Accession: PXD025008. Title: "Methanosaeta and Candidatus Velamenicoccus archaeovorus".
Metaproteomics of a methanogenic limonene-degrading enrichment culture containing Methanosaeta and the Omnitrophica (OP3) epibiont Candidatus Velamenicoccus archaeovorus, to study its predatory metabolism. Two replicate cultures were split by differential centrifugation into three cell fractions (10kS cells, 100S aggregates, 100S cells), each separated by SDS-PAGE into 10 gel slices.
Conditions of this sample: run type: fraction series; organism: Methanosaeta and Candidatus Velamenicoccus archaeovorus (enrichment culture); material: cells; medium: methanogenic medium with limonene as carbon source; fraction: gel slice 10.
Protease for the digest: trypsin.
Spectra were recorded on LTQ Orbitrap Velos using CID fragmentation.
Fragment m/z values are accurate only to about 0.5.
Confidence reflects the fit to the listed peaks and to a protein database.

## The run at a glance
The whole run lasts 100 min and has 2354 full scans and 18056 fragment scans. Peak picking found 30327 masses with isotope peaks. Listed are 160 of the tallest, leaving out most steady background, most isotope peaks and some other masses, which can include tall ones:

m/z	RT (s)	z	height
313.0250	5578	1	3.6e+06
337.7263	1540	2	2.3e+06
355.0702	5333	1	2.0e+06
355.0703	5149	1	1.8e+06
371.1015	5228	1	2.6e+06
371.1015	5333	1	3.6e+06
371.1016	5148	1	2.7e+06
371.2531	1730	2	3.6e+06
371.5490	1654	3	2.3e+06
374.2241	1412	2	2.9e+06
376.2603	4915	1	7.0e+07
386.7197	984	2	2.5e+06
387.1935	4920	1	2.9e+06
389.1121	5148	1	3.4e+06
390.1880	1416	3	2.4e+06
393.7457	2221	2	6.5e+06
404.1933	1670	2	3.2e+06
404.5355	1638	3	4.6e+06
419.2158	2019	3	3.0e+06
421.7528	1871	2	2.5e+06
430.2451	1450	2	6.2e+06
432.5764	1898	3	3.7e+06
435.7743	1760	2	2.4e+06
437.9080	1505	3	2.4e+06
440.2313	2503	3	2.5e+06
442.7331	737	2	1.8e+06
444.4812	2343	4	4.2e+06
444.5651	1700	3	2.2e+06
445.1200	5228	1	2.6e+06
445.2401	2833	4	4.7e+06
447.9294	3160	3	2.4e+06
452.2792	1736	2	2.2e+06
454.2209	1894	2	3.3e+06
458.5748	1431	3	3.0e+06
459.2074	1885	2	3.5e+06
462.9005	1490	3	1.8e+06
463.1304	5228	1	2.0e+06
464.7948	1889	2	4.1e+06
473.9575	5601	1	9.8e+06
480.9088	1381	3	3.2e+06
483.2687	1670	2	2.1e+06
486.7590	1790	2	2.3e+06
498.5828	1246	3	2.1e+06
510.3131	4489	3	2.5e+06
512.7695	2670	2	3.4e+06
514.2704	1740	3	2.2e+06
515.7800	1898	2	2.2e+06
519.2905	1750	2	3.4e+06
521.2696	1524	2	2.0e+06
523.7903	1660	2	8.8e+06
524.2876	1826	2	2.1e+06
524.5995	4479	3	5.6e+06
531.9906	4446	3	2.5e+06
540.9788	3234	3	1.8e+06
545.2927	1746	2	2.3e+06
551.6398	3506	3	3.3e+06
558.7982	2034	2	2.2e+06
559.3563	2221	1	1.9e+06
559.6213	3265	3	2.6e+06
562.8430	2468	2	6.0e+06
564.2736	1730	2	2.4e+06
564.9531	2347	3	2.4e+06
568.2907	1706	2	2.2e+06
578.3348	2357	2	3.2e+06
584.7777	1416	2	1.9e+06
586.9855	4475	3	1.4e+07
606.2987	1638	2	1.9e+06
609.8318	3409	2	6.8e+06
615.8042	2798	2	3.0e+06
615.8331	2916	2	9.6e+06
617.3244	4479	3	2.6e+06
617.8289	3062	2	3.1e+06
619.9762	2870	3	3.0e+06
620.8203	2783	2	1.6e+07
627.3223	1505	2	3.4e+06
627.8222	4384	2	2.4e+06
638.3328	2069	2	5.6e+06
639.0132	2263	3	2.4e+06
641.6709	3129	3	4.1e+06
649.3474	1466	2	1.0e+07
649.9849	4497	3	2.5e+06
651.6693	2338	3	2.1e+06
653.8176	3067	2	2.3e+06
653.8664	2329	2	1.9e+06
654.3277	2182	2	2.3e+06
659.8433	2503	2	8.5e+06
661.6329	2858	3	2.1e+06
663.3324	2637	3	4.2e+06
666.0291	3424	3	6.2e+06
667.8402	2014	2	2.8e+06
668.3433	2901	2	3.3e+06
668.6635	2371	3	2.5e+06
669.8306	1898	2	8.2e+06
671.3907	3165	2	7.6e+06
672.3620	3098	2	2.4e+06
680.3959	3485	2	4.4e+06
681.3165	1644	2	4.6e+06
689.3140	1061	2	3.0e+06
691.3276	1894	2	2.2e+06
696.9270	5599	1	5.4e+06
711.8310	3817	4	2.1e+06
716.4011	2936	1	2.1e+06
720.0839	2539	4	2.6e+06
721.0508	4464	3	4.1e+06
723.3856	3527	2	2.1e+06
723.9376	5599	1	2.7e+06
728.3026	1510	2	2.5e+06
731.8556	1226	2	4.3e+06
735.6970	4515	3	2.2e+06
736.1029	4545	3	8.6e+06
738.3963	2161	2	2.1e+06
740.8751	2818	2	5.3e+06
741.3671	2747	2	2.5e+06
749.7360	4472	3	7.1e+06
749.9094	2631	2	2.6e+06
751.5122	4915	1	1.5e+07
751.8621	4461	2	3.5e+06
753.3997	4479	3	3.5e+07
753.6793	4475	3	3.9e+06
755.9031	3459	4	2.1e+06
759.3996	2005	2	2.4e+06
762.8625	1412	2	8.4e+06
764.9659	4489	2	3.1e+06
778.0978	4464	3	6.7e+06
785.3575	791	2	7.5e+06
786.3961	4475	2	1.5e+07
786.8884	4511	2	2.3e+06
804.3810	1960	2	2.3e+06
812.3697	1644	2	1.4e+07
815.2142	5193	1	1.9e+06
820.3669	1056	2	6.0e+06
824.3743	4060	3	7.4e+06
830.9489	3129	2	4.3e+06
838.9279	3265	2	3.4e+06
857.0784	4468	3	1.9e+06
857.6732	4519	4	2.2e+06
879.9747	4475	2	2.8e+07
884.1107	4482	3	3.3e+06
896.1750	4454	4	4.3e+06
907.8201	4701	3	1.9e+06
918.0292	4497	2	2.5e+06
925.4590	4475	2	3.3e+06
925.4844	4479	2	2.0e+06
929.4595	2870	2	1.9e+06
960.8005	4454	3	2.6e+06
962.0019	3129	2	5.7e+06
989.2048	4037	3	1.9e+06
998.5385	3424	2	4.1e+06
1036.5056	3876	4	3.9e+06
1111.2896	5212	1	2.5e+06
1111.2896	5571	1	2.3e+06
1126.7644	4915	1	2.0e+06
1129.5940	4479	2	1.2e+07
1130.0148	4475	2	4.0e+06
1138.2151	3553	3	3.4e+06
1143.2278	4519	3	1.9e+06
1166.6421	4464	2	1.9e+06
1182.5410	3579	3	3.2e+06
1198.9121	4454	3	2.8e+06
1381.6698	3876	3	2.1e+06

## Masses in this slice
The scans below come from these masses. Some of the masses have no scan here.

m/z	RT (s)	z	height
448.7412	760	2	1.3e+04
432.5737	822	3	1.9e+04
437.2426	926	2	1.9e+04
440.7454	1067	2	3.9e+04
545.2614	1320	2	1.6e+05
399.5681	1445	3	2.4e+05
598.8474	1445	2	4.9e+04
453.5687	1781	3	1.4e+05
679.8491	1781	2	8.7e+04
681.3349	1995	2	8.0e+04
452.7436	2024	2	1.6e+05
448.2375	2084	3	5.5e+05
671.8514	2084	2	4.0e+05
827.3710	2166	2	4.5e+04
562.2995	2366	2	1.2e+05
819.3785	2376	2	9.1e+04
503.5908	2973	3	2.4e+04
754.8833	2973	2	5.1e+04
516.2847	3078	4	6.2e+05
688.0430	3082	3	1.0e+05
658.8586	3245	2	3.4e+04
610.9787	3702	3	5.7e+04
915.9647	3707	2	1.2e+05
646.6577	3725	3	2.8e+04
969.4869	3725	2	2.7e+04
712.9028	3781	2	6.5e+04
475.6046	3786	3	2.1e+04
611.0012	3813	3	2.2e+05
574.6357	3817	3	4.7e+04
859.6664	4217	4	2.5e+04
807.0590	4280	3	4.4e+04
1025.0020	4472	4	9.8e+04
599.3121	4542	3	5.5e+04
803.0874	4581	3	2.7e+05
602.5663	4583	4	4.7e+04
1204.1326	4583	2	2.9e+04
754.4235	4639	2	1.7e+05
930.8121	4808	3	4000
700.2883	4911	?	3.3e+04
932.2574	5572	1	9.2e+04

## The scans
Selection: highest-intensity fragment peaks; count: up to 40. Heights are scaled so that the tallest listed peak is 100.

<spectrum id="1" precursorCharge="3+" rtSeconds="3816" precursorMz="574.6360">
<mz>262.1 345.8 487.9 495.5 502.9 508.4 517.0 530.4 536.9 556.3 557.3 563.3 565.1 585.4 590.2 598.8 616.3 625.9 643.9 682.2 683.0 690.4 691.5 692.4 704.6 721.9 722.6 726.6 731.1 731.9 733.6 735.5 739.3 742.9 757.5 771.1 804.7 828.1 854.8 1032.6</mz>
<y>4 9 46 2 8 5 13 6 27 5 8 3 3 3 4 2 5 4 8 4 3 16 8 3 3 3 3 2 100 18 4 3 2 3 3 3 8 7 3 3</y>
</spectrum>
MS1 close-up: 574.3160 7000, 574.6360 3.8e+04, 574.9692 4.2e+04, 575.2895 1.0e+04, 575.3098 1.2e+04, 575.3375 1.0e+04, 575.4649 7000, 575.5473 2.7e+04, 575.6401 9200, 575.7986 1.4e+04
Fragment matches: y6 at 690.4; y6++ at 345.8; y11++ at 625.9; y13++ at 731.1; y13+++ at 487.9; y14++ at 804.7; y14+++ at 536.9; b3 at 262.1; b6 at 585.4; b8 at 757.5; b10 at 1032.6; b10++ at 517.0; y6 13C at 691.5
Suggested sequence: GGFPLIGDKFPSMEVK
P(correct): 99%

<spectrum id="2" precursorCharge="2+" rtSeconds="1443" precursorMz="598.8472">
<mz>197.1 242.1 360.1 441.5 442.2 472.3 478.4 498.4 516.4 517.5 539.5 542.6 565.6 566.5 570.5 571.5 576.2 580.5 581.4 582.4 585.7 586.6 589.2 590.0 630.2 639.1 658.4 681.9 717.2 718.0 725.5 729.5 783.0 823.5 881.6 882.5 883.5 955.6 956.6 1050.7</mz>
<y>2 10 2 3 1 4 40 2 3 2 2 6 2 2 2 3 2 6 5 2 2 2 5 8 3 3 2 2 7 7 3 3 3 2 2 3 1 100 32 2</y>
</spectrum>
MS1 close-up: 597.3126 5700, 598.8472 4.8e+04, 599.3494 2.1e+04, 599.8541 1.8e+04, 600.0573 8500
Fragment matches: y4 at 472.3; y5 at 571.5; y6 at 658.4; y7 at 729.5; y9 at 955.6; y9++ at 478.4; y10++ at 542.6; b2 at 242.1; b7 at 725.5; b10 at 1050.7; p-H2O++ at 590.0; y9 13C at 956.6
Suggested sequence: IKPEASVPLDK
P(correct): 99%

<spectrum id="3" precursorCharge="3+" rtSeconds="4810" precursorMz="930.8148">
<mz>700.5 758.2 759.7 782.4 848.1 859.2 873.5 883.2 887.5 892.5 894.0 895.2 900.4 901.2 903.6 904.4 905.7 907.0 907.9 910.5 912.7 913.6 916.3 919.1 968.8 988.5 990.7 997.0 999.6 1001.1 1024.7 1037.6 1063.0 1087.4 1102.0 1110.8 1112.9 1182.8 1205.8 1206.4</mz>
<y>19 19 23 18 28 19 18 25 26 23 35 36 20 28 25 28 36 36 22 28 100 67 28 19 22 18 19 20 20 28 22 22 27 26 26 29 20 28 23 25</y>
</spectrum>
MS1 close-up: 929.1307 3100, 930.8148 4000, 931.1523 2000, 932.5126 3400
Fragment matches: none
Suggested sequence: unassigned

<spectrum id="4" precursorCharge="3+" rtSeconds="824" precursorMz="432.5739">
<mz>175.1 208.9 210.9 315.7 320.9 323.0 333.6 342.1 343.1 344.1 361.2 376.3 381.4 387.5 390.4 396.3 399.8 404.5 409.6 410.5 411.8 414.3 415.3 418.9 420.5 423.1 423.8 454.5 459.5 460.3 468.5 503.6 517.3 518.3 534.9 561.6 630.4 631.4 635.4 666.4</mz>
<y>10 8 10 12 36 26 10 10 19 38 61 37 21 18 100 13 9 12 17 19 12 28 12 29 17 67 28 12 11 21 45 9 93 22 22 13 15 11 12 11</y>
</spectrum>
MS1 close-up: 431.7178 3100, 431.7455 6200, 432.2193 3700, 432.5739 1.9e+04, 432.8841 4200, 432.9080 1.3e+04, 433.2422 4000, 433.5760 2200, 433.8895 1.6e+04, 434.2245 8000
Fragment matches: y1 at 175.1; y3 at 361.2; y4 at 460.3; y5 at 517.3; y6 at 630.4; y6++ at 315.7; y10++ at 534.9; b6 at 666.4; b7++ at 390.4; b8++ at 418.9; b9++ at 468.5; b11++ at 561.6; b7-H2O++ at 381.4; b9-H2O++ at 459.5; y5 13C at 518.3
Suggested sequence: VKHATEIGVADR
P(correct): 99%

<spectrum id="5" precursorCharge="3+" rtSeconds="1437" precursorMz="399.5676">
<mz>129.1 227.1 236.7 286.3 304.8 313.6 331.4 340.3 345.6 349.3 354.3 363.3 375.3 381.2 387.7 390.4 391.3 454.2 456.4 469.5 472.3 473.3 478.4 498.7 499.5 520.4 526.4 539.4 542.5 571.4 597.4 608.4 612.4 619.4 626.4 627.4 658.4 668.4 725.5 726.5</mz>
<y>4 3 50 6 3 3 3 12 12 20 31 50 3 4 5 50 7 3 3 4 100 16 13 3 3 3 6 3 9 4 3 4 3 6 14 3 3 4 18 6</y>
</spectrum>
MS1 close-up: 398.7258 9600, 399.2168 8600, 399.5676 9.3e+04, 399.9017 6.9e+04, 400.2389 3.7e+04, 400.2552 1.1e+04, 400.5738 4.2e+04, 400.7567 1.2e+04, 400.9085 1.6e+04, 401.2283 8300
The same neutral mass as scan 2, in a different charge state and at about the same time. Shared peaks include that scan's b7, y4, y5, y6, y9++ and y10++.
Fragment matches: y3 at 375.3; y4 at 472.3; y4++ at 236.7; y5 at 571.4; y5++ at 286.3; y6 at 658.4; y9++ at 478.4; y10++ at 542.5; b5 at 539.4; b6 at 626.4; b7 at 725.5; b7++ at 363.3; y1-H2O at 129.1; b6-H2O at 608.4; b7-H2O++ at 354.3; y4 13C at 473.3; b6 13C at 627.4; b7 13C at 726.5
Suggested sequence: IKPEASVPLDK
P(correct): 99%

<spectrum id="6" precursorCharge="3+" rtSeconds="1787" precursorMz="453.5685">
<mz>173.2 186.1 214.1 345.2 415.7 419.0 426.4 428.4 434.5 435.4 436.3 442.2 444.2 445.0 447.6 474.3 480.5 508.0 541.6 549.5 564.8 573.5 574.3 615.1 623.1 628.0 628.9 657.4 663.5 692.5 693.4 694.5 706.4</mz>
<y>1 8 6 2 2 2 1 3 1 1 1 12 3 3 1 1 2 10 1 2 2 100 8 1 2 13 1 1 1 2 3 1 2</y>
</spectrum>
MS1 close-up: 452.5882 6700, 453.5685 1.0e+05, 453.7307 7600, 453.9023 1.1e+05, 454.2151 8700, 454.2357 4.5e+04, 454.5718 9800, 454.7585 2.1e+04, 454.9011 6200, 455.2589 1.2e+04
Fragment matches: y9++ at 508.0; y10++ at 573.5; y11++ at 623.1; b2 at 214.1; a2 at 186.1
Suggested sequence: NVMANHLAM[Oxidation]ITK
P(correct): 95%

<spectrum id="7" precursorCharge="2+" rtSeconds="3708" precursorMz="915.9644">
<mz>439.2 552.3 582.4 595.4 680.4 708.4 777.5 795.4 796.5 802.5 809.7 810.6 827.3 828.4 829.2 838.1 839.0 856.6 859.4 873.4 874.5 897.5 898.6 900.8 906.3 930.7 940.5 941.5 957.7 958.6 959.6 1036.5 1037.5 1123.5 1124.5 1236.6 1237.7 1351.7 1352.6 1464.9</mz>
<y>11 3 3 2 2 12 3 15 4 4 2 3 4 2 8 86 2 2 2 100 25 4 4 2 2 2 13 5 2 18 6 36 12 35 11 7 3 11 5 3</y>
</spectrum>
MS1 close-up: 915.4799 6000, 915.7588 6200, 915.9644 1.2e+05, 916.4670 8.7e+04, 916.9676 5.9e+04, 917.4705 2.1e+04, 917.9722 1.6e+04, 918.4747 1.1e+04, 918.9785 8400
Fragment matches: y8 at 873.4; y9 at 1036.5; y10 at 1123.5; y11 at 1236.6; y12 at 1351.7; y13 at 1464.9; y15++ at 838.1; b6 at 595.4; b7 at 708.4; b8 at 795.4; b9 at 958.6; b8-H2O at 777.5; b9-H2O at 940.5; a7 at 680.4; b8 13C at 796.5; y8 13C at 874.5; b9 13C at 959.6; y9 13C at 1037.5; y10 13C at 1124.5; y11 13C at 1237.7; y12 13C at 1352.6
Suggested sequence: GVPILDLSYPTNDAEAR
P(correct): 90%

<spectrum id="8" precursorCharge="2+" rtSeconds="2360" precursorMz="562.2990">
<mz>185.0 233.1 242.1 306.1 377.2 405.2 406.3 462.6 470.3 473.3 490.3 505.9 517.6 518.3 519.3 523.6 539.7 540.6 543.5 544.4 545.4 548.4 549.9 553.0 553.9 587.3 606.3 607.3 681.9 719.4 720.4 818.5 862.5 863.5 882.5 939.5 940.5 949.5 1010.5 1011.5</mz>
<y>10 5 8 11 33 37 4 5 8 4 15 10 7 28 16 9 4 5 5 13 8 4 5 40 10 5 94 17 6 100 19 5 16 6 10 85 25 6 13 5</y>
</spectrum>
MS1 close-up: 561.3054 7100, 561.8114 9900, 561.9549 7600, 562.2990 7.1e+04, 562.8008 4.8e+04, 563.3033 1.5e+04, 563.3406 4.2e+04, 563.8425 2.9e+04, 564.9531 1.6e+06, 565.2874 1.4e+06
Fragment matches: y2 at 306.1; y4 at 519.3; y5 at 606.3; y6 at 719.4; y7 at 882.5; y8 at 939.5; y8++ at 470.3; y9 at 1010.5; y9++ at 505.9; b2 at 185.0; b3 at 242.1; b5 at 518.3; b8 at 818.5; b9 at 949.5; b6-H2O at 587.3; a4 at 377.2; a5 at 490.3; y3 or b4 at 405.2; p-H2O++ at 553.0; y5 13C at 607.3; y6 13C at 720.4; y8 13C at 940.5; y9 13C at 1011.5
Suggested sequence: IAGYISNVMR
P(correct): 99%

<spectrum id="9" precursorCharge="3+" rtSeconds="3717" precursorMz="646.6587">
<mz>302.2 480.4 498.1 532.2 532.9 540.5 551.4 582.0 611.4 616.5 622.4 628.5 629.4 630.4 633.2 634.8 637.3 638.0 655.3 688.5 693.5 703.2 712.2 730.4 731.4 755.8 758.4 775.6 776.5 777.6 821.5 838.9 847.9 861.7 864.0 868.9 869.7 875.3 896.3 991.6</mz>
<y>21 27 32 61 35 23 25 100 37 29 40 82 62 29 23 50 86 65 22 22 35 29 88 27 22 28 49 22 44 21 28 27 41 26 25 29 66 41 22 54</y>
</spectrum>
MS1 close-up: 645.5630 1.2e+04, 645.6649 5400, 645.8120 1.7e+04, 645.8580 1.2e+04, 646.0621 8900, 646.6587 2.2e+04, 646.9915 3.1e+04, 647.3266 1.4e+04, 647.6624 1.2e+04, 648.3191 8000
Fragment matches: y4 at 480.4; y5 at 551.4; y6 at 622.4; y7 at 693.5; y8 at 821.5; y11++ at 532.2; y12++ at 582.0; y13++ at 655.3; y14++ at 712.2; y17++ at 869.7; b7 at 776.5; b6-H2O at 611.4; b16++ or b7-H2O at 758.4; y18-H2O++ or b18++ at 896.3; b7 13C at 777.6
Suggested sequence: EASDILFVGNAQAAAGFEK
P(correct): 99%

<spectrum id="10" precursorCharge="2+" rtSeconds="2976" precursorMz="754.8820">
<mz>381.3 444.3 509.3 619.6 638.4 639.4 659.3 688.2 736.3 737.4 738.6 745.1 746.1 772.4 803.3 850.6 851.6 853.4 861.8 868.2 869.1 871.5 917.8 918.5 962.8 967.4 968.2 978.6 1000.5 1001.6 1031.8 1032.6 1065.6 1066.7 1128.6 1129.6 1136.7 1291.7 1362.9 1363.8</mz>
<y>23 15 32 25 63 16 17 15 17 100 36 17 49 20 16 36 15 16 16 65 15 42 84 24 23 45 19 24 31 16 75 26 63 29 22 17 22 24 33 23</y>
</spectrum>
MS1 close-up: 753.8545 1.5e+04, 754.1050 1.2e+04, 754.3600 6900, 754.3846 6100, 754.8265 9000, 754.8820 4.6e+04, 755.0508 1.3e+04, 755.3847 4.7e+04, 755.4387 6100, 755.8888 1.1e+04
Fragment matches: y3 at 381.3; y4 at 509.3; y5 at 638.4; y6 at 737.4; y7 at 850.6; y8 at 978.6; y9 at 1065.6; y10 at 1136.7; y11++ at 619.6; b5 at 444.3; b7 at 659.3; b8 at 772.4; b9 at 871.5; b10 at 1000.5; b11 at 1128.6; b12 at 1291.7; b13 at 1362.9; b9-H2O at 853.4; p-H2O++ at 746.1; y5 13C at 639.4; y6 13C at 738.6; y7 13C at 851.6; b10 13C at 1001.6; y9 13C at 1066.7; b11 13C at 1129.6; b13 13C at 1363.8
Suggested sequence: GDVTASQLVEQYAK
P(correct): 99%

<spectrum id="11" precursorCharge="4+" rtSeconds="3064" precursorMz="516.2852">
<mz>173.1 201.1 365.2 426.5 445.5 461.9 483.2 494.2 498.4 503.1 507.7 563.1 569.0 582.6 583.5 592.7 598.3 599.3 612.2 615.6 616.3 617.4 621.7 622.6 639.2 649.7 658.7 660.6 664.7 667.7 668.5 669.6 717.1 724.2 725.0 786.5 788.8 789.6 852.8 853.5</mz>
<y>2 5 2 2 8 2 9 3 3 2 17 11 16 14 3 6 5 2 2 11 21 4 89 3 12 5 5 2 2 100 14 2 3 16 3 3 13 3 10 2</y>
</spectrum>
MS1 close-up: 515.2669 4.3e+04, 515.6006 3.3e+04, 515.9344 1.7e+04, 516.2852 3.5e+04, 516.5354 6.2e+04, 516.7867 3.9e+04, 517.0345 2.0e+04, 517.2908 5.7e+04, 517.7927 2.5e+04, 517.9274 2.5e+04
Fragment matches: y4 at 494.2; y10++ at 582.6; y11++ at 639.2; y12++ at 667.7; y12+++ at 445.5; y13++ at 724.2; y13+++ at 483.2; y14++ at 788.8; y15++ at 852.8; y15+++ at 569.0; y17+++ at 621.7; b2 at 201.1; b6 at 616.3; b8 at 786.5; b6-H2O at 598.3; a2 at 173.1; b6 13C at 617.4
Suggested sequence: AESAQELGLEVLAEKHPLK
P(correct): 99%

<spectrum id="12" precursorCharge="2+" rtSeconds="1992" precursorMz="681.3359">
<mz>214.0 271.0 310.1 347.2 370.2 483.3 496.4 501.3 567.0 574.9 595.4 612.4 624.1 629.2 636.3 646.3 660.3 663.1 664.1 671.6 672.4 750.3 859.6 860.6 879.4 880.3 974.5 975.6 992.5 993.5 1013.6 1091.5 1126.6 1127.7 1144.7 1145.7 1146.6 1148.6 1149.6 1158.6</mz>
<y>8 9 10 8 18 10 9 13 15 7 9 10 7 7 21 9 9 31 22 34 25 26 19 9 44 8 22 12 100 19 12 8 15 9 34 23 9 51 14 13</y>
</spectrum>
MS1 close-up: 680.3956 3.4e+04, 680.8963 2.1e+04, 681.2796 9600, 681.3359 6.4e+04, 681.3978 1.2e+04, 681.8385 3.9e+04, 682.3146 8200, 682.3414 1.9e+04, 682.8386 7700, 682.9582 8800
Fragment matches: y6 at 636.3; y7 at 750.3; y8 at 879.4; y9 at 992.5; y10 at 1091.5; y11 at 1148.6; y11++ at 574.9; y12++ at 624.1; b2 at 214.0; b3 at 271.0; b4 at 370.2; b5 at 483.3; b6 at 612.4; b11 at 1158.6; y9-H2O at 974.5; b6-NH3 at 595.4; y8 13C at 880.3; y9-H2O 13C at 975.6; y9 13C at 993.5; y11 13C at 1149.6
Suggested sequence: NVGVIENPDGYGK
P(correct): 99%

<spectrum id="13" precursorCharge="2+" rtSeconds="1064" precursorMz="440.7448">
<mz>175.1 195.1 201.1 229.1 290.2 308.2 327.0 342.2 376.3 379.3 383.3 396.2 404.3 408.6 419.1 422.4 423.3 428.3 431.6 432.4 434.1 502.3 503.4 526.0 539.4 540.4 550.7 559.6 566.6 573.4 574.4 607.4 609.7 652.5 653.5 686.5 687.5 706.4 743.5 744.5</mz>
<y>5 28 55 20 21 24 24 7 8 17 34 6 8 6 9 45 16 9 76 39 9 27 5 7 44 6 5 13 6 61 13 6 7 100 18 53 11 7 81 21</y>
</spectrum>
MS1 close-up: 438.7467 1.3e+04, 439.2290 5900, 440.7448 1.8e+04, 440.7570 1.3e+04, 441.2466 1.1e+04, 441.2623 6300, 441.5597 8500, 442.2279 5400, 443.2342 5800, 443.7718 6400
Fragment matches: y1 at 175.1; y4 at 502.3; y5 at 573.4; y6 at 686.5; y7 at 743.5; b2 at 195.1; b3 at 308.2; b4 at 379.3; b6 at 607.4; b7 at 706.4; b3-H2O at 290.2; p-H2O++ at 431.6; y4 13C at 503.4; y5 13C at 574.4; y6 13C at 687.5; y7 13C at 744.5
Suggested sequence: HGIAPMVR
P(correct): 99%

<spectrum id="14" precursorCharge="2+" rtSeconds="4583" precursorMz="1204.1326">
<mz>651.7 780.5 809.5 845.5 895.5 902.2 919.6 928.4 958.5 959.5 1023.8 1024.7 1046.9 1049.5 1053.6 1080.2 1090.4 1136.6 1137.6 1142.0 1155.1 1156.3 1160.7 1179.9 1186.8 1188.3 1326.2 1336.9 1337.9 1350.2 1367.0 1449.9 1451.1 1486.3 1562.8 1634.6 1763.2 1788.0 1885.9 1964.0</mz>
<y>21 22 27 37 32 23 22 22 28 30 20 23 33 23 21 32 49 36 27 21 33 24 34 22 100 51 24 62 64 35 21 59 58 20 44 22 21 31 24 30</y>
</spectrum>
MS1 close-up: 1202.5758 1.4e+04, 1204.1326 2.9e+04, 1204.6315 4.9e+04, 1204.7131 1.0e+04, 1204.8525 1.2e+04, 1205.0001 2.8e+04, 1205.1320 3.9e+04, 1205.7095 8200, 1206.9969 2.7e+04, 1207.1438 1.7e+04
Fragment matches: y6 at 780.5; y7 at 895.5; y9 at 1136.6; y11 at 1336.9; y12 at 1449.9; y13 at 1562.8; y18++ at 1046.9; y19++ at 1090.4; b8 at 845.5; b9 at 958.5; b17 at 1885.9; b10-H2O at 1053.6; y9 13C at 1137.6; y11 13C at 1337.9
Suggested sequence: DISESLEALIEALKDEEYLVK
P(correct): 99%

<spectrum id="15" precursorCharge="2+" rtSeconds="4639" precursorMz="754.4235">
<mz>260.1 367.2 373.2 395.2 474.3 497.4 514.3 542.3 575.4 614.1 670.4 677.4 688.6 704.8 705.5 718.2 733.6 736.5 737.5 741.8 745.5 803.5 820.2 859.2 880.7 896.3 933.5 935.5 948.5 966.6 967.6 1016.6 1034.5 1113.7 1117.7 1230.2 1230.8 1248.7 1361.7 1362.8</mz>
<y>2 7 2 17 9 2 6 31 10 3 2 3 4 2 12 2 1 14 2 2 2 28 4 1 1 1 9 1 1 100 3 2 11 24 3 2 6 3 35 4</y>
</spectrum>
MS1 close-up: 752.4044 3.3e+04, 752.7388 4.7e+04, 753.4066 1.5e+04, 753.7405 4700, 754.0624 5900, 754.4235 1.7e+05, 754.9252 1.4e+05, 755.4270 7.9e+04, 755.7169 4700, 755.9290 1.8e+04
Fragment matches: y2 at 260.1; y4 at 474.3; y5 at 575.4; y6 at 688.6; y7 at 803.5; y8 at 966.6; y9 at 1113.7; y10++ at 614.1; b4 at 395.2; b5 at 542.3; b6 at 705.5; b8 at 933.5; b9 at 1034.5; b11 at 1248.7; b12 at 1361.7; y6-H2O at 670.4; y8-H2O at 948.5; b9-H2O at 1016.6; b10-H2O at 1117.7; b11-H2O at 1230.8; a4 at 367.2; a5 at 514.3; a6 at 677.4; y8 13C at 967.6; b12 13C at 1362.8
Suggested sequence: [Gln->pyro-Glu]-QGILFYDITTLLK
P(correct): 99%

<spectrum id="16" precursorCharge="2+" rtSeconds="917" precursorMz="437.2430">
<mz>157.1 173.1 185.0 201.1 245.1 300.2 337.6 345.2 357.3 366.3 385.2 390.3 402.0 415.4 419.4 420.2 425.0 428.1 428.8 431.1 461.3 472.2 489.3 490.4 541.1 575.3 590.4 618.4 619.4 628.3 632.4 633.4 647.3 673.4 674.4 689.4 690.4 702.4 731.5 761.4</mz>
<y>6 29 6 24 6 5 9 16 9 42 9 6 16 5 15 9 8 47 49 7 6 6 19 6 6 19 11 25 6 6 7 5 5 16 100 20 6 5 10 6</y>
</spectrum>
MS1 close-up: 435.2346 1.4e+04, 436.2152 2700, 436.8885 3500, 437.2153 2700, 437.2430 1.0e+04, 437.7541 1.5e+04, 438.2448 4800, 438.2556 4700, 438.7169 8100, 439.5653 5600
Fragment matches: y3 at 345.2; y5 at 489.3; y5++ at 245.1; y6 at 618.4; y7 at 731.5; y7++ at 366.3; y8++ at 402.0; b4 at 385.2; b7 at 628.3; y1-H2O at 157.1; y7-H2O++ or a4 at 357.3; p-H2O++ at 428.1; y5 13C at 490.4; y6 13C at 619.4
Suggested sequence: AAIESGVAR
P(correct): 98%

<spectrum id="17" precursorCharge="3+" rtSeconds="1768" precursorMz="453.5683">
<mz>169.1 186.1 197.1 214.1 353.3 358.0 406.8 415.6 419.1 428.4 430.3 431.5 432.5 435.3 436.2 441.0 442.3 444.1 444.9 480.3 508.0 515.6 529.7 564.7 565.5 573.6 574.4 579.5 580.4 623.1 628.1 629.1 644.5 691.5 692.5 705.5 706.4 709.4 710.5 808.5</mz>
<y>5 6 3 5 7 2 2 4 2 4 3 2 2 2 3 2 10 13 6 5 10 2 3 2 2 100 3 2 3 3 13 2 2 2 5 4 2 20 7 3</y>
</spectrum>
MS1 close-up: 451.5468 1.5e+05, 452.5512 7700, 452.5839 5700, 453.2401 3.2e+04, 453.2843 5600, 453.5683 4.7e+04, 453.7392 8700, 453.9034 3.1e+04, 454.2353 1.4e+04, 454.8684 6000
Fragment matches: y6 at 692.5; y10++ at 573.6; b2 at 214.1; a2 at 186.1; y9++ or y4 at 508.0
Suggested sequence: NVMANHLAM[Oxidation]ITK
P(correct): 98%

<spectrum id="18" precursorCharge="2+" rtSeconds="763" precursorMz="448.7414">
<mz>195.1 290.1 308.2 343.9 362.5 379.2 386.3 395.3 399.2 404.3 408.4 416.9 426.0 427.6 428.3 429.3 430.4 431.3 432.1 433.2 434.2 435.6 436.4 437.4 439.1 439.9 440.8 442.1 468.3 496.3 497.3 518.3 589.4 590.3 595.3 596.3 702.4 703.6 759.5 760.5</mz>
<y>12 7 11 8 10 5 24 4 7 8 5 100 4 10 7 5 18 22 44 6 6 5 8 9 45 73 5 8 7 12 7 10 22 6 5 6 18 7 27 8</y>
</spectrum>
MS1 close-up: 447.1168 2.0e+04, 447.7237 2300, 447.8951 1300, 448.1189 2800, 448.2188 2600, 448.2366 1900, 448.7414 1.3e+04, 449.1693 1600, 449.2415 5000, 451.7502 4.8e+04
Relative to scan 13, the neutral mass is about 15.99 Da heavier. Recurring here: that scan's b2, b3 and b4. Moved by the same mass: scan 13's y4 to 518.3, y5 to 589.4, y6 to 702.4, y7 to 759.5.
Fragment matches: y4 at 518.3; y5 at 589.4; y6 at 702.4; y7 at 759.5; b2 at 195.1; b3 at 308.2; b4 at 379.2; y3-NH3 at 404.3; b3-H2O at 290.1; a6 at 595.3; p-H2O++ at 439.9; y5 13C at 590.3; y6 13C at 703.6; y7 13C at 760.5
Suggested sequence: HGIAPM[Oxidation]VR
P(correct): 98%

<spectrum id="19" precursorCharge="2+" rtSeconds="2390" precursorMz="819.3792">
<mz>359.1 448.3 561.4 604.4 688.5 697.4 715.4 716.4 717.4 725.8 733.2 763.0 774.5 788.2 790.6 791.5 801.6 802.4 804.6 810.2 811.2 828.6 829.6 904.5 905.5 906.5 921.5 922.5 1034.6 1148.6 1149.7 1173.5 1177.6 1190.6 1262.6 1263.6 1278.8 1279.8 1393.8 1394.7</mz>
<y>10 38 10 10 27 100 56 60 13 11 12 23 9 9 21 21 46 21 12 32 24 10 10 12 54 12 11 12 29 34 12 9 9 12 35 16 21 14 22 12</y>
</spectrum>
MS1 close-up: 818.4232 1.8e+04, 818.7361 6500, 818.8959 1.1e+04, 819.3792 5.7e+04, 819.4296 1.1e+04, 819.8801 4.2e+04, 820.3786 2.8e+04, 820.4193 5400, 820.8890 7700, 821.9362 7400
Fragment matches: y4 at 448.3; y5 at 561.4; y7 at 790.6; y8 at 905.5; y9 at 1034.6; y10 at 1148.6; y11 at 1262.6; y12 at 1393.8; y12++ at 697.4; y13++ at 763.0; b5 at 604.4; b6 at 733.2; b10 at 1190.6; y12-H2O++ at 688.5; b6-H2O at 715.4; b6-NH3 at 716.4; b10-NH3 at 1173.5; p-H2O++ at 810.2; b6-NH3 13C at 717.4; y8 13C at 906.5; y10 13C at 1149.7; y11 13C at 1263.6; y12 13C at 1394.7
Suggested sequence: IMMNNEDNDITLSK
P(correct): 99%

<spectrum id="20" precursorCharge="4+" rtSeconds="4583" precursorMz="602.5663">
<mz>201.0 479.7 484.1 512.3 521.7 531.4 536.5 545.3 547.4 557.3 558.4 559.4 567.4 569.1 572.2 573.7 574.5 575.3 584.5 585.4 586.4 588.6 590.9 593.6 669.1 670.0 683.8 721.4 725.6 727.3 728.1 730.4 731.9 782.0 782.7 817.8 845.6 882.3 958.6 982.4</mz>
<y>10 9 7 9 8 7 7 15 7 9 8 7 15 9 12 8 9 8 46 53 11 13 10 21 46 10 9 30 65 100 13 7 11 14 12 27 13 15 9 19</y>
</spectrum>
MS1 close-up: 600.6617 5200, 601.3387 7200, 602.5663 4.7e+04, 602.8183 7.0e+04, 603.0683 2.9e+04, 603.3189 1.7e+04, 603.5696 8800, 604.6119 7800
Fragment matches: y8++ at 512.3; y9++ at 569.1; y11++ at 669.1; y12++ at 725.6; y12+++ at 484.1; y13++ at 782.0; y13+++ at 521.7; y14++ at 817.8; y15++ at 882.3; y15+++ at 588.6; y17++ at 982.4; y19+++ at 727.3; b8 at 845.6; b9 at 958.6; b10++ at 536.5; b13-H2O++ at 683.8; a2 at 201.0
Suggested sequence: DISESLEALIEALKDEEYLVK
P(correct): 90%

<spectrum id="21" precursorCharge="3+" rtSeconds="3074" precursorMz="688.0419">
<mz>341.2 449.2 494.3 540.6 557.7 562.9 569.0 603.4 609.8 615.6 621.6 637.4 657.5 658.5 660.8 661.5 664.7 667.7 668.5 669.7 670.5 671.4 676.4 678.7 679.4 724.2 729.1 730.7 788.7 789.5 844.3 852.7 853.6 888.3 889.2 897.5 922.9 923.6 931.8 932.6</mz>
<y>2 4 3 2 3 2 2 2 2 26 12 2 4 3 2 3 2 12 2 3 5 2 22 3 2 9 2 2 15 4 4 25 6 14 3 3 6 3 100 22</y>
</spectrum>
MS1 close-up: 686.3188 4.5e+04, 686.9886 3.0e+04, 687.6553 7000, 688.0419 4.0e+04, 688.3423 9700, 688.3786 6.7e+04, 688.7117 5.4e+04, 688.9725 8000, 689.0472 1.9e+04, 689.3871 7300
Same neutral mass as scan 11, in a different charge state and at about the same time. Recurring here: that scan's y4, y12++, y13++, y14++ and y15++.
Fragment matches: y4 at 494.3; y12++ at 667.7; y13++ at 724.2; y14++ at 788.7; y15++ at 852.7; y16++ at 888.3; y17++ at 931.8
Suggested sequence: AESAQELGLEVLAEKHPLK
P(correct): 90%

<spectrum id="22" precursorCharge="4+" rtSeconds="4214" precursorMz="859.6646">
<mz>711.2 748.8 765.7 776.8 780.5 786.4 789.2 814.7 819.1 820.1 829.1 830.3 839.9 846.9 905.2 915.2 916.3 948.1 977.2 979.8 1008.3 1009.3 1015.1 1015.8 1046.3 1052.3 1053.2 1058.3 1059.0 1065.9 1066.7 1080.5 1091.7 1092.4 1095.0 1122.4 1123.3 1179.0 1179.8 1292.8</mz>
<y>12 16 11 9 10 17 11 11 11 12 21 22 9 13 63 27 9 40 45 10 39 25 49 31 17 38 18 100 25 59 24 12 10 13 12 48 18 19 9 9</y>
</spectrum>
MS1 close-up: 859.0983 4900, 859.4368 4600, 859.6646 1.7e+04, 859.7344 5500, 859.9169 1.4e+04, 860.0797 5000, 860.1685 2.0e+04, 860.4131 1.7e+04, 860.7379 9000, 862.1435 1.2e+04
Fragment matches: y12++ at 765.7; y15++ at 915.2; y16++ at 979.8; y17++ at 1008.3; y18++ at 1065.9; y19++ at 1122.4; y20++ at 1179.0; y20+++ at 786.4; y23+++ at 905.2; y24+++ at 948.1; y25+++ at 977.2; y26+++ at 1015.1; y27+++ at 1058.3; y28+++ at 1091.7; b9 at 1080.5; b19-H2O++ at 1059.0
Suggested sequence: YTENSELNELLDGEVAEIDEQKREDLIDR
P(correct): 99%

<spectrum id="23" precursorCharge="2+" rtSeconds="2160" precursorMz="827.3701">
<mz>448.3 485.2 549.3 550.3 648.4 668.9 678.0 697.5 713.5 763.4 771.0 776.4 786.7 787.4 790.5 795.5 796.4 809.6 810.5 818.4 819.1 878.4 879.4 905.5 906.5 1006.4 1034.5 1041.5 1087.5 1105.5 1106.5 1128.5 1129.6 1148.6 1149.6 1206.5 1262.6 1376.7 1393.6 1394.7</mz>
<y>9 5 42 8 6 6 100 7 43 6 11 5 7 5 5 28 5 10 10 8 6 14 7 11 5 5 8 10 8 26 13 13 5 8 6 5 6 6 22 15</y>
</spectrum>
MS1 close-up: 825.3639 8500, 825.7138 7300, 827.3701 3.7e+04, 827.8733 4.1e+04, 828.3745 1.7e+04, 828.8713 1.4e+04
Compared with scan 19, the neutral mass is about 15.98 Da heavier. Recurring here: that scan's y4, y7, y8, y9, y10, y11, y12 and y12++. Moved by the same mass, divided by the ion's charge: that scan's b10 to 1206.5, y13++ to 771.0.
Fragment matches: y4 at 448.3; y7 at 790.5; y8 at 905.5; y9 at 1034.5; y10 at 1148.6; y11 at 1262.6; y12 at 1393.6; y12++ at 697.5; y13++ at 771.0; b10 at 1206.5; y12-NH3 at 1376.7; p-H2O++ at 818.4; y8 13C at 906.5; y10 13C at 1149.6; y12 13C at 1394.7
Suggested sequence: IM[Oxidation]MNNEDNDITLSK
P(correct): 90%

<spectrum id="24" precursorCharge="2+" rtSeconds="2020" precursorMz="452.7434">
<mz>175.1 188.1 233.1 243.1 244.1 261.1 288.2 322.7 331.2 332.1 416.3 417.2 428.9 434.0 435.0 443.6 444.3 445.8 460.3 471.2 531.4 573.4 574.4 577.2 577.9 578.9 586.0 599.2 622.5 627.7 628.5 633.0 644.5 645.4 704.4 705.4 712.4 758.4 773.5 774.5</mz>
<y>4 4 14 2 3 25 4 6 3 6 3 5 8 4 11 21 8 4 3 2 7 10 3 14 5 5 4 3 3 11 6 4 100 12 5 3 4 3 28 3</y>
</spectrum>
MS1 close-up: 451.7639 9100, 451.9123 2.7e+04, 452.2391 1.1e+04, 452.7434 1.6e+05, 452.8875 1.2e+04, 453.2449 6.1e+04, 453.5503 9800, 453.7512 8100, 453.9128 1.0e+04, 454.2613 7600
Fragment matches: y3 at 331.2; y4 at 460.3; y5 at 573.4; y6 at 644.5; y7 at 773.5; b2 at 261.1; b3 at 332.1; b7 at 758.4; b2-H2O at 243.1; a2 at 233.1; a4 at 417.2; p-H2O++ at 443.6; y6 13C at 645.4; y7 13C at 774.5
Suggested sequence: MEALEAIK
P(correct): 99%

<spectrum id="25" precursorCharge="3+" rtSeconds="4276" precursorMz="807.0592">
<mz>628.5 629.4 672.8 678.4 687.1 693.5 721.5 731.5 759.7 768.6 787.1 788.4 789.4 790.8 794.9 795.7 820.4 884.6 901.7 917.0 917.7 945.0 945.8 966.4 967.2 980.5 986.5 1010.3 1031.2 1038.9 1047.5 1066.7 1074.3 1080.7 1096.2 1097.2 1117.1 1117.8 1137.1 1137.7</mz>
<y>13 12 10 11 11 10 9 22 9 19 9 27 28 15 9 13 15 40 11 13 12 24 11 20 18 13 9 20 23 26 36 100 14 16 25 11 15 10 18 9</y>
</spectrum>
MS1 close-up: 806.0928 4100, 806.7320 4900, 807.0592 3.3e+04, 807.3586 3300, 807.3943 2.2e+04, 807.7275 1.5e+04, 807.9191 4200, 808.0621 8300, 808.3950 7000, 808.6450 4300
Fragment matches: y5 at 721.5; y6 at 884.6; y14++ at 901.7; y15++ at 945.0; y16++ at 980.5; y17++ at 1031.2; y18++ at 1066.7; y19++ at 1117.1; b14++ at 768.6; b18++ at 1080.7; b19++ at 1137.1; y10++ or b13++ at 687.1; y7 or b10 at 1047.5
Suggested sequence: WTATASDADKDPLYYQFWLK
P(correct): 99%

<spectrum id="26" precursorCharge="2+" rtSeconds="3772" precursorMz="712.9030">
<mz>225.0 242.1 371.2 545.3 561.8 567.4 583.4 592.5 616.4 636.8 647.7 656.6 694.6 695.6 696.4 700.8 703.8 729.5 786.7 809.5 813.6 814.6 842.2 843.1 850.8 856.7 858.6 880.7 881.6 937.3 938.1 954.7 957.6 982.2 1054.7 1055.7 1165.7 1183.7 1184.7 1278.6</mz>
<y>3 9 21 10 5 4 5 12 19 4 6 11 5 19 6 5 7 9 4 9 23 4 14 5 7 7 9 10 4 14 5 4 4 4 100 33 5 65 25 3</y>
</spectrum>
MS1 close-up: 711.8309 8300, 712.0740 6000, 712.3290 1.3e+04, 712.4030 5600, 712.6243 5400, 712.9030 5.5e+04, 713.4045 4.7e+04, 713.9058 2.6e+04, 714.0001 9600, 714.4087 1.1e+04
Fragment matches: y5 at 545.3; y6 at 616.4; y7 at 729.5; y8 at 858.6; y9 at 957.6; y10 at 1054.7; y11 at 1183.7; y11++ at 592.5; y12++ at 656.6; b2 at 242.1; b3 at 371.2; b5 at 567.4; b6 at 696.4; b7 at 809.5; b12 at 1278.6; b2-NH3 at 225.0; y10 13C at 1055.7; y11 13C at 1184.7
Suggested sequence: IQEPVEIAGDLLK
P(correct): 99%

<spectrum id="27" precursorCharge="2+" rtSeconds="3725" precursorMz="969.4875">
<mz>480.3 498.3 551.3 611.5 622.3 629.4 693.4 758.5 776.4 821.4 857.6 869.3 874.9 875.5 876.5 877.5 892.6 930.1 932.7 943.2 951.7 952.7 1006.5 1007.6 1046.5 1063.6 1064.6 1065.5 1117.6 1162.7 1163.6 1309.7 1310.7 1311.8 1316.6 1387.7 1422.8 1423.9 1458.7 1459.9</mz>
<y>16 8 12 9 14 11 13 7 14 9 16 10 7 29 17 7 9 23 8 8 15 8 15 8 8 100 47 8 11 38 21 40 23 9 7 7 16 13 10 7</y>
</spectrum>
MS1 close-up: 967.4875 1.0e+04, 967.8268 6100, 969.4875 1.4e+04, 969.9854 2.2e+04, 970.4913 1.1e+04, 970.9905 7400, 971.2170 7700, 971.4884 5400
The same neutral mass as scan 9, at another charge and at about the same time. Recurring here: scan 9's b7, y4, y5, y6, y7 and y8.
Fragment matches: y4 at 480.3; y5 at 551.3; y6 at 622.3; y7 at 693.4; y8 at 821.4; y9 at 892.6; y10 at 1006.5; y11 at 1063.6; y12 at 1162.7; y13 at 1309.7; y14 at 1422.8; b6 at 629.4; b7 at 776.4; b8 at 875.5; b11 at 1117.6; b13 at 1316.6; b14 at 1387.7; b15 at 1458.7; b5-H2O at 498.3; b6-H2O at 611.5; b7-H2O at 758.5; b8 13C at 876.5; y10 13C at 1007.6; y11 13C at 1064.6; y12 13C at 1163.6; y13 13C at 1310.7; y14 13C at 1423.9; b15 13C at 1459.9
Suggested sequence: EASDILFVGNAQAAAGFEK
P(correct): 99%

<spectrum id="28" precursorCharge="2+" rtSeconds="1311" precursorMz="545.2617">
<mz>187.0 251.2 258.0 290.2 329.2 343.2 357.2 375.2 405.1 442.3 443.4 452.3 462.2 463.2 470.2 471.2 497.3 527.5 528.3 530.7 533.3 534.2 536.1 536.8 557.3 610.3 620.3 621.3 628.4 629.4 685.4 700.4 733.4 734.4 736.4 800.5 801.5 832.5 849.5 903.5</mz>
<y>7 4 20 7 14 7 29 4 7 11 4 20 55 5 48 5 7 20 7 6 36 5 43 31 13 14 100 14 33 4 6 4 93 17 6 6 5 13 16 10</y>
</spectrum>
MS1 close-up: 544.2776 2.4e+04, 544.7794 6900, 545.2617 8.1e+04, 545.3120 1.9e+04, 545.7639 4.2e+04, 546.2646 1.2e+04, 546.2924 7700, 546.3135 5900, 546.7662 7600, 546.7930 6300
Fragment matches: y2 at 290.2; y3 at 405.1; y4 at 462.2; y5 at 533.3; y6 at 620.3; y7 at 733.4; y8 at 832.5; y9 at 903.5; b2 at 187.0; b3 at 258.0; b4 at 357.2; b5 at 470.2; b6 at 557.3; b7 at 628.4; b8 at 685.4; b9 at 800.5; b7-H2O at 610.3; a4 at 329.2; a5 at 442.3; b5-H2O or y9++ at 452.3; p-H2O++ at 536.1; y4 13C at 463.2; b5 13C at 471.2; y5 13C at 534.2; y6 13C at 621.3; b7 13C at 629.4; y7 13C at 734.4
Suggested sequence: GEAVLSAGDDR
P(correct): 99%

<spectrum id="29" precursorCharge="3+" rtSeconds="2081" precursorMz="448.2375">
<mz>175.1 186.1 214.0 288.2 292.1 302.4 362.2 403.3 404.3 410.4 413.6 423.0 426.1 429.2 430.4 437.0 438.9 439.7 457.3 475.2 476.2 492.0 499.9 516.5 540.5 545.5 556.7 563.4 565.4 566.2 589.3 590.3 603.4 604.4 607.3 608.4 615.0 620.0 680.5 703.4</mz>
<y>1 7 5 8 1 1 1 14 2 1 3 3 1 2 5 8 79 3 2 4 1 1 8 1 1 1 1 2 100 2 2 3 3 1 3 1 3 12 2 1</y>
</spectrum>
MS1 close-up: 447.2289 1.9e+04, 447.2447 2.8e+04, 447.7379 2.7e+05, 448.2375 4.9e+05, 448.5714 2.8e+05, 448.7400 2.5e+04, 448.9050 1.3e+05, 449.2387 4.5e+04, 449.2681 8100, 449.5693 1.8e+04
Against scan 6, this peptide measures about 15.99 Da lighter. Shared peaks include scan 6's b2. Moved by the same mass, divided by the ion's charge: scan 6's y9++ to 499.9, y10++ to 565.4, y11++ to 615.0.
Fragment matches: y9++ at 499.9; y10++ at 565.4; y11++ at 615.0; b2 at 214.0; y4-NH3 at 475.2; a2 at 186.1; y4-NH3 13C at 476.2
Suggested sequence: NVMANHLAMITK
P(correct): 90%

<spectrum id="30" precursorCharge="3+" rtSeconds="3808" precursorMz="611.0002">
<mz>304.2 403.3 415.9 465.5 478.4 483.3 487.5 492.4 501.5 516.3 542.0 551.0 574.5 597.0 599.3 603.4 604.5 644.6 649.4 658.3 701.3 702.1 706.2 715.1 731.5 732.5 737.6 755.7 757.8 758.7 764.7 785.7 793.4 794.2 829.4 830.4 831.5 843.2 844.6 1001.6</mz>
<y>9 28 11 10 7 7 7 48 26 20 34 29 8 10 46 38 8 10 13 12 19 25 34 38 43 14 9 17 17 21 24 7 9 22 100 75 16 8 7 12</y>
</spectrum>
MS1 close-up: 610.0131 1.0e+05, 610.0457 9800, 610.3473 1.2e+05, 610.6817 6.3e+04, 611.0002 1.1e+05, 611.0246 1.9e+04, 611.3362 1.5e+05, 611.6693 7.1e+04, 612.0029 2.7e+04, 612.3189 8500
Fragment matches: y2 at 304.2; y3 at 403.3; y5 at 603.4; y6 at 731.5; y7++ at 415.9; y8++ at 465.5; b11 at 1001.6; b11++ at 501.5; b12++ at 551.0; b14++ at 658.3; b15++ at 715.1; b16++ at 764.7; b17++ at 829.4; y16-H2O++ at 785.7; y17-H2O++ at 843.2; b11-H2O++ at 492.4; b12-H2O++ at 542.0; b14-H2O++ at 649.4; b15-H2O++ at 706.2; b16-H2O++ at 755.7; y5 13C at 604.5; y6 13C at 732.5
Suggested sequence: KN[Deamidated]GATGTIGTVVQSLVER
P(correct): 85%

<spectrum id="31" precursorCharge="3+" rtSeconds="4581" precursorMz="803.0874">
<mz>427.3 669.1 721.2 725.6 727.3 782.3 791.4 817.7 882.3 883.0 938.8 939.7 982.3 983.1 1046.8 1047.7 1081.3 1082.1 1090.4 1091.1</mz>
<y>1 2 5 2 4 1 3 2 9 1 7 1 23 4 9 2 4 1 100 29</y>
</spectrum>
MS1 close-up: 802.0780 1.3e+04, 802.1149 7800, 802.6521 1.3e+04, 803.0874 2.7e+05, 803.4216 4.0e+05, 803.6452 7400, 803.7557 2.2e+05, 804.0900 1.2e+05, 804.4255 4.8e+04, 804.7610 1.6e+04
Same neutral mass as scan 20, at another charge and at about the same time. The peaks in common include that scan's y12++, y14++, y15++, y17++ and y19+++.
Fragment matches: y12++ at 725.6; y14++ at 817.7; y15++ at 882.3; y16++ at 938.8; y17++ at 982.3; y18++ at 1046.8; y19++ at 1090.4; y19+++ at 727.3
Suggested sequence: DISESLEALIEALKDEEYLVK
P(correct): 99%

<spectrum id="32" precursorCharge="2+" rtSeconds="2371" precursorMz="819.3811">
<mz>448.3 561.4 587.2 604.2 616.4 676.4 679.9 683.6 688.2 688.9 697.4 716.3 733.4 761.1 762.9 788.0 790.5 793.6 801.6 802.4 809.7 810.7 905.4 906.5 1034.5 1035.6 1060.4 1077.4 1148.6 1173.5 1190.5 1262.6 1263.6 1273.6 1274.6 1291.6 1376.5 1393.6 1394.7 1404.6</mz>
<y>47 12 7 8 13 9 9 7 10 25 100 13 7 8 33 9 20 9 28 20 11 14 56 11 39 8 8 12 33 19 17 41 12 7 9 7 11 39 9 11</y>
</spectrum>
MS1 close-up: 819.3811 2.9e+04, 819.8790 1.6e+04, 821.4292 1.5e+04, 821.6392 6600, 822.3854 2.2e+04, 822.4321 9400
The same precursor as scan 19 and at about the same time. Recurring here: that scan's y7, y8, y9, y10, y11, y12, y12++ and y13++.
Fragment matches: y4 at 448.3; y5 at 561.4; y6 at 676.4; y7 at 790.5; y8 at 905.4; y9 at 1034.5; y10 at 1148.6; y11 at 1262.6; y12 at 1393.6; y12++ at 697.4; y13++ at 762.9; b5 at 604.2; b6 at 733.4; b9 at 1077.4; b10 at 1190.5; b11 at 1291.6; b12 at 1404.6; b5-NH3 at 587.2; b6-NH3 at 716.3; b9-NH3 at 1060.4; b10-NH3 at 1173.5; b11-H2O at 1273.6; b11-NH3 at 1274.6; p-H2O++ at 810.7; y8 13C at 906.5; y9 13C at 1035.6; y11 13C at 1263.6; y12 13C at 1394.7
Suggested sequence: IMMNNEDNDITLSK
P(correct): 99%

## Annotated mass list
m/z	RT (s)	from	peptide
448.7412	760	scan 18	HGIAPM[Oxidation]VR
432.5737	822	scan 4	VKHATEIGVADR
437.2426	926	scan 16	AAIESGVAR
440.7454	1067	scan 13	HGIAPMVR
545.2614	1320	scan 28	GEAVLSAGDDR
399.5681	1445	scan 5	IKPEASVPLDK
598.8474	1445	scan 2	IKPEASVPLDK
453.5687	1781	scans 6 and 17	NVMANHLAM[Oxidation]ITK
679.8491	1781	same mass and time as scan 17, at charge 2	NVMANHLAM[Oxidation]ITK
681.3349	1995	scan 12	NVGVIENPDGYGK
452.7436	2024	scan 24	MEALEAIK
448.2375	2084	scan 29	NVMANHLAMITK
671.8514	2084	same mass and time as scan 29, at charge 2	NVMANHLAMITK
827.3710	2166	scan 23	IM[Oxidation]MNNEDNDITLSK
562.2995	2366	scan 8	IAGYISNVMR
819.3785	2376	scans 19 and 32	IMMNNEDNDITLSK
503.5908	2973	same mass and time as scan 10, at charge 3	GDVTASQLVEQYAK
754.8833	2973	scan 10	GDVTASQLVEQYAK
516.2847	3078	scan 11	AESAQELGLEVLAEKHPLK
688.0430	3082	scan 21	AESAQELGLEVLAEKHPLK
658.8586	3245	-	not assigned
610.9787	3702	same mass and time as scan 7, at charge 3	GVPILDLSYPTNDAEAR
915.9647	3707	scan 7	GVPILDLSYPTNDAEAR
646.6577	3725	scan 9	EASDILFVGNAQAAAGFEK
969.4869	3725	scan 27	EASDILFVGNAQAAAGFEK
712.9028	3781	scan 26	IQEPVEIAGDLLK
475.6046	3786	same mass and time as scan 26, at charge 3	IQEPVEIAGDLLK
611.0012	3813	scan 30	KN[Deamidated]GATGTIGTVVQSLVER
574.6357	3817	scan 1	GGFPLIGDKFPSMEVK
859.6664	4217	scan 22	YTENSELNELLDGEVAEIDEQKREDLIDR
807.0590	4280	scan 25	WTATASDADKDPLYYQFWLK
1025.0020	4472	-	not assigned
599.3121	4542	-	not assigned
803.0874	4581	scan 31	DISESLEALIEALKDEEYLVK
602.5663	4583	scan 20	DISESLEALIEALKDEEYLVK
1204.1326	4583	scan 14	DISESLEALIEALKDEEYLVK
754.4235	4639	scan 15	[Gln->pyro-Glu]-QGILFYDITTLLK
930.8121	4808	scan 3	not assigned
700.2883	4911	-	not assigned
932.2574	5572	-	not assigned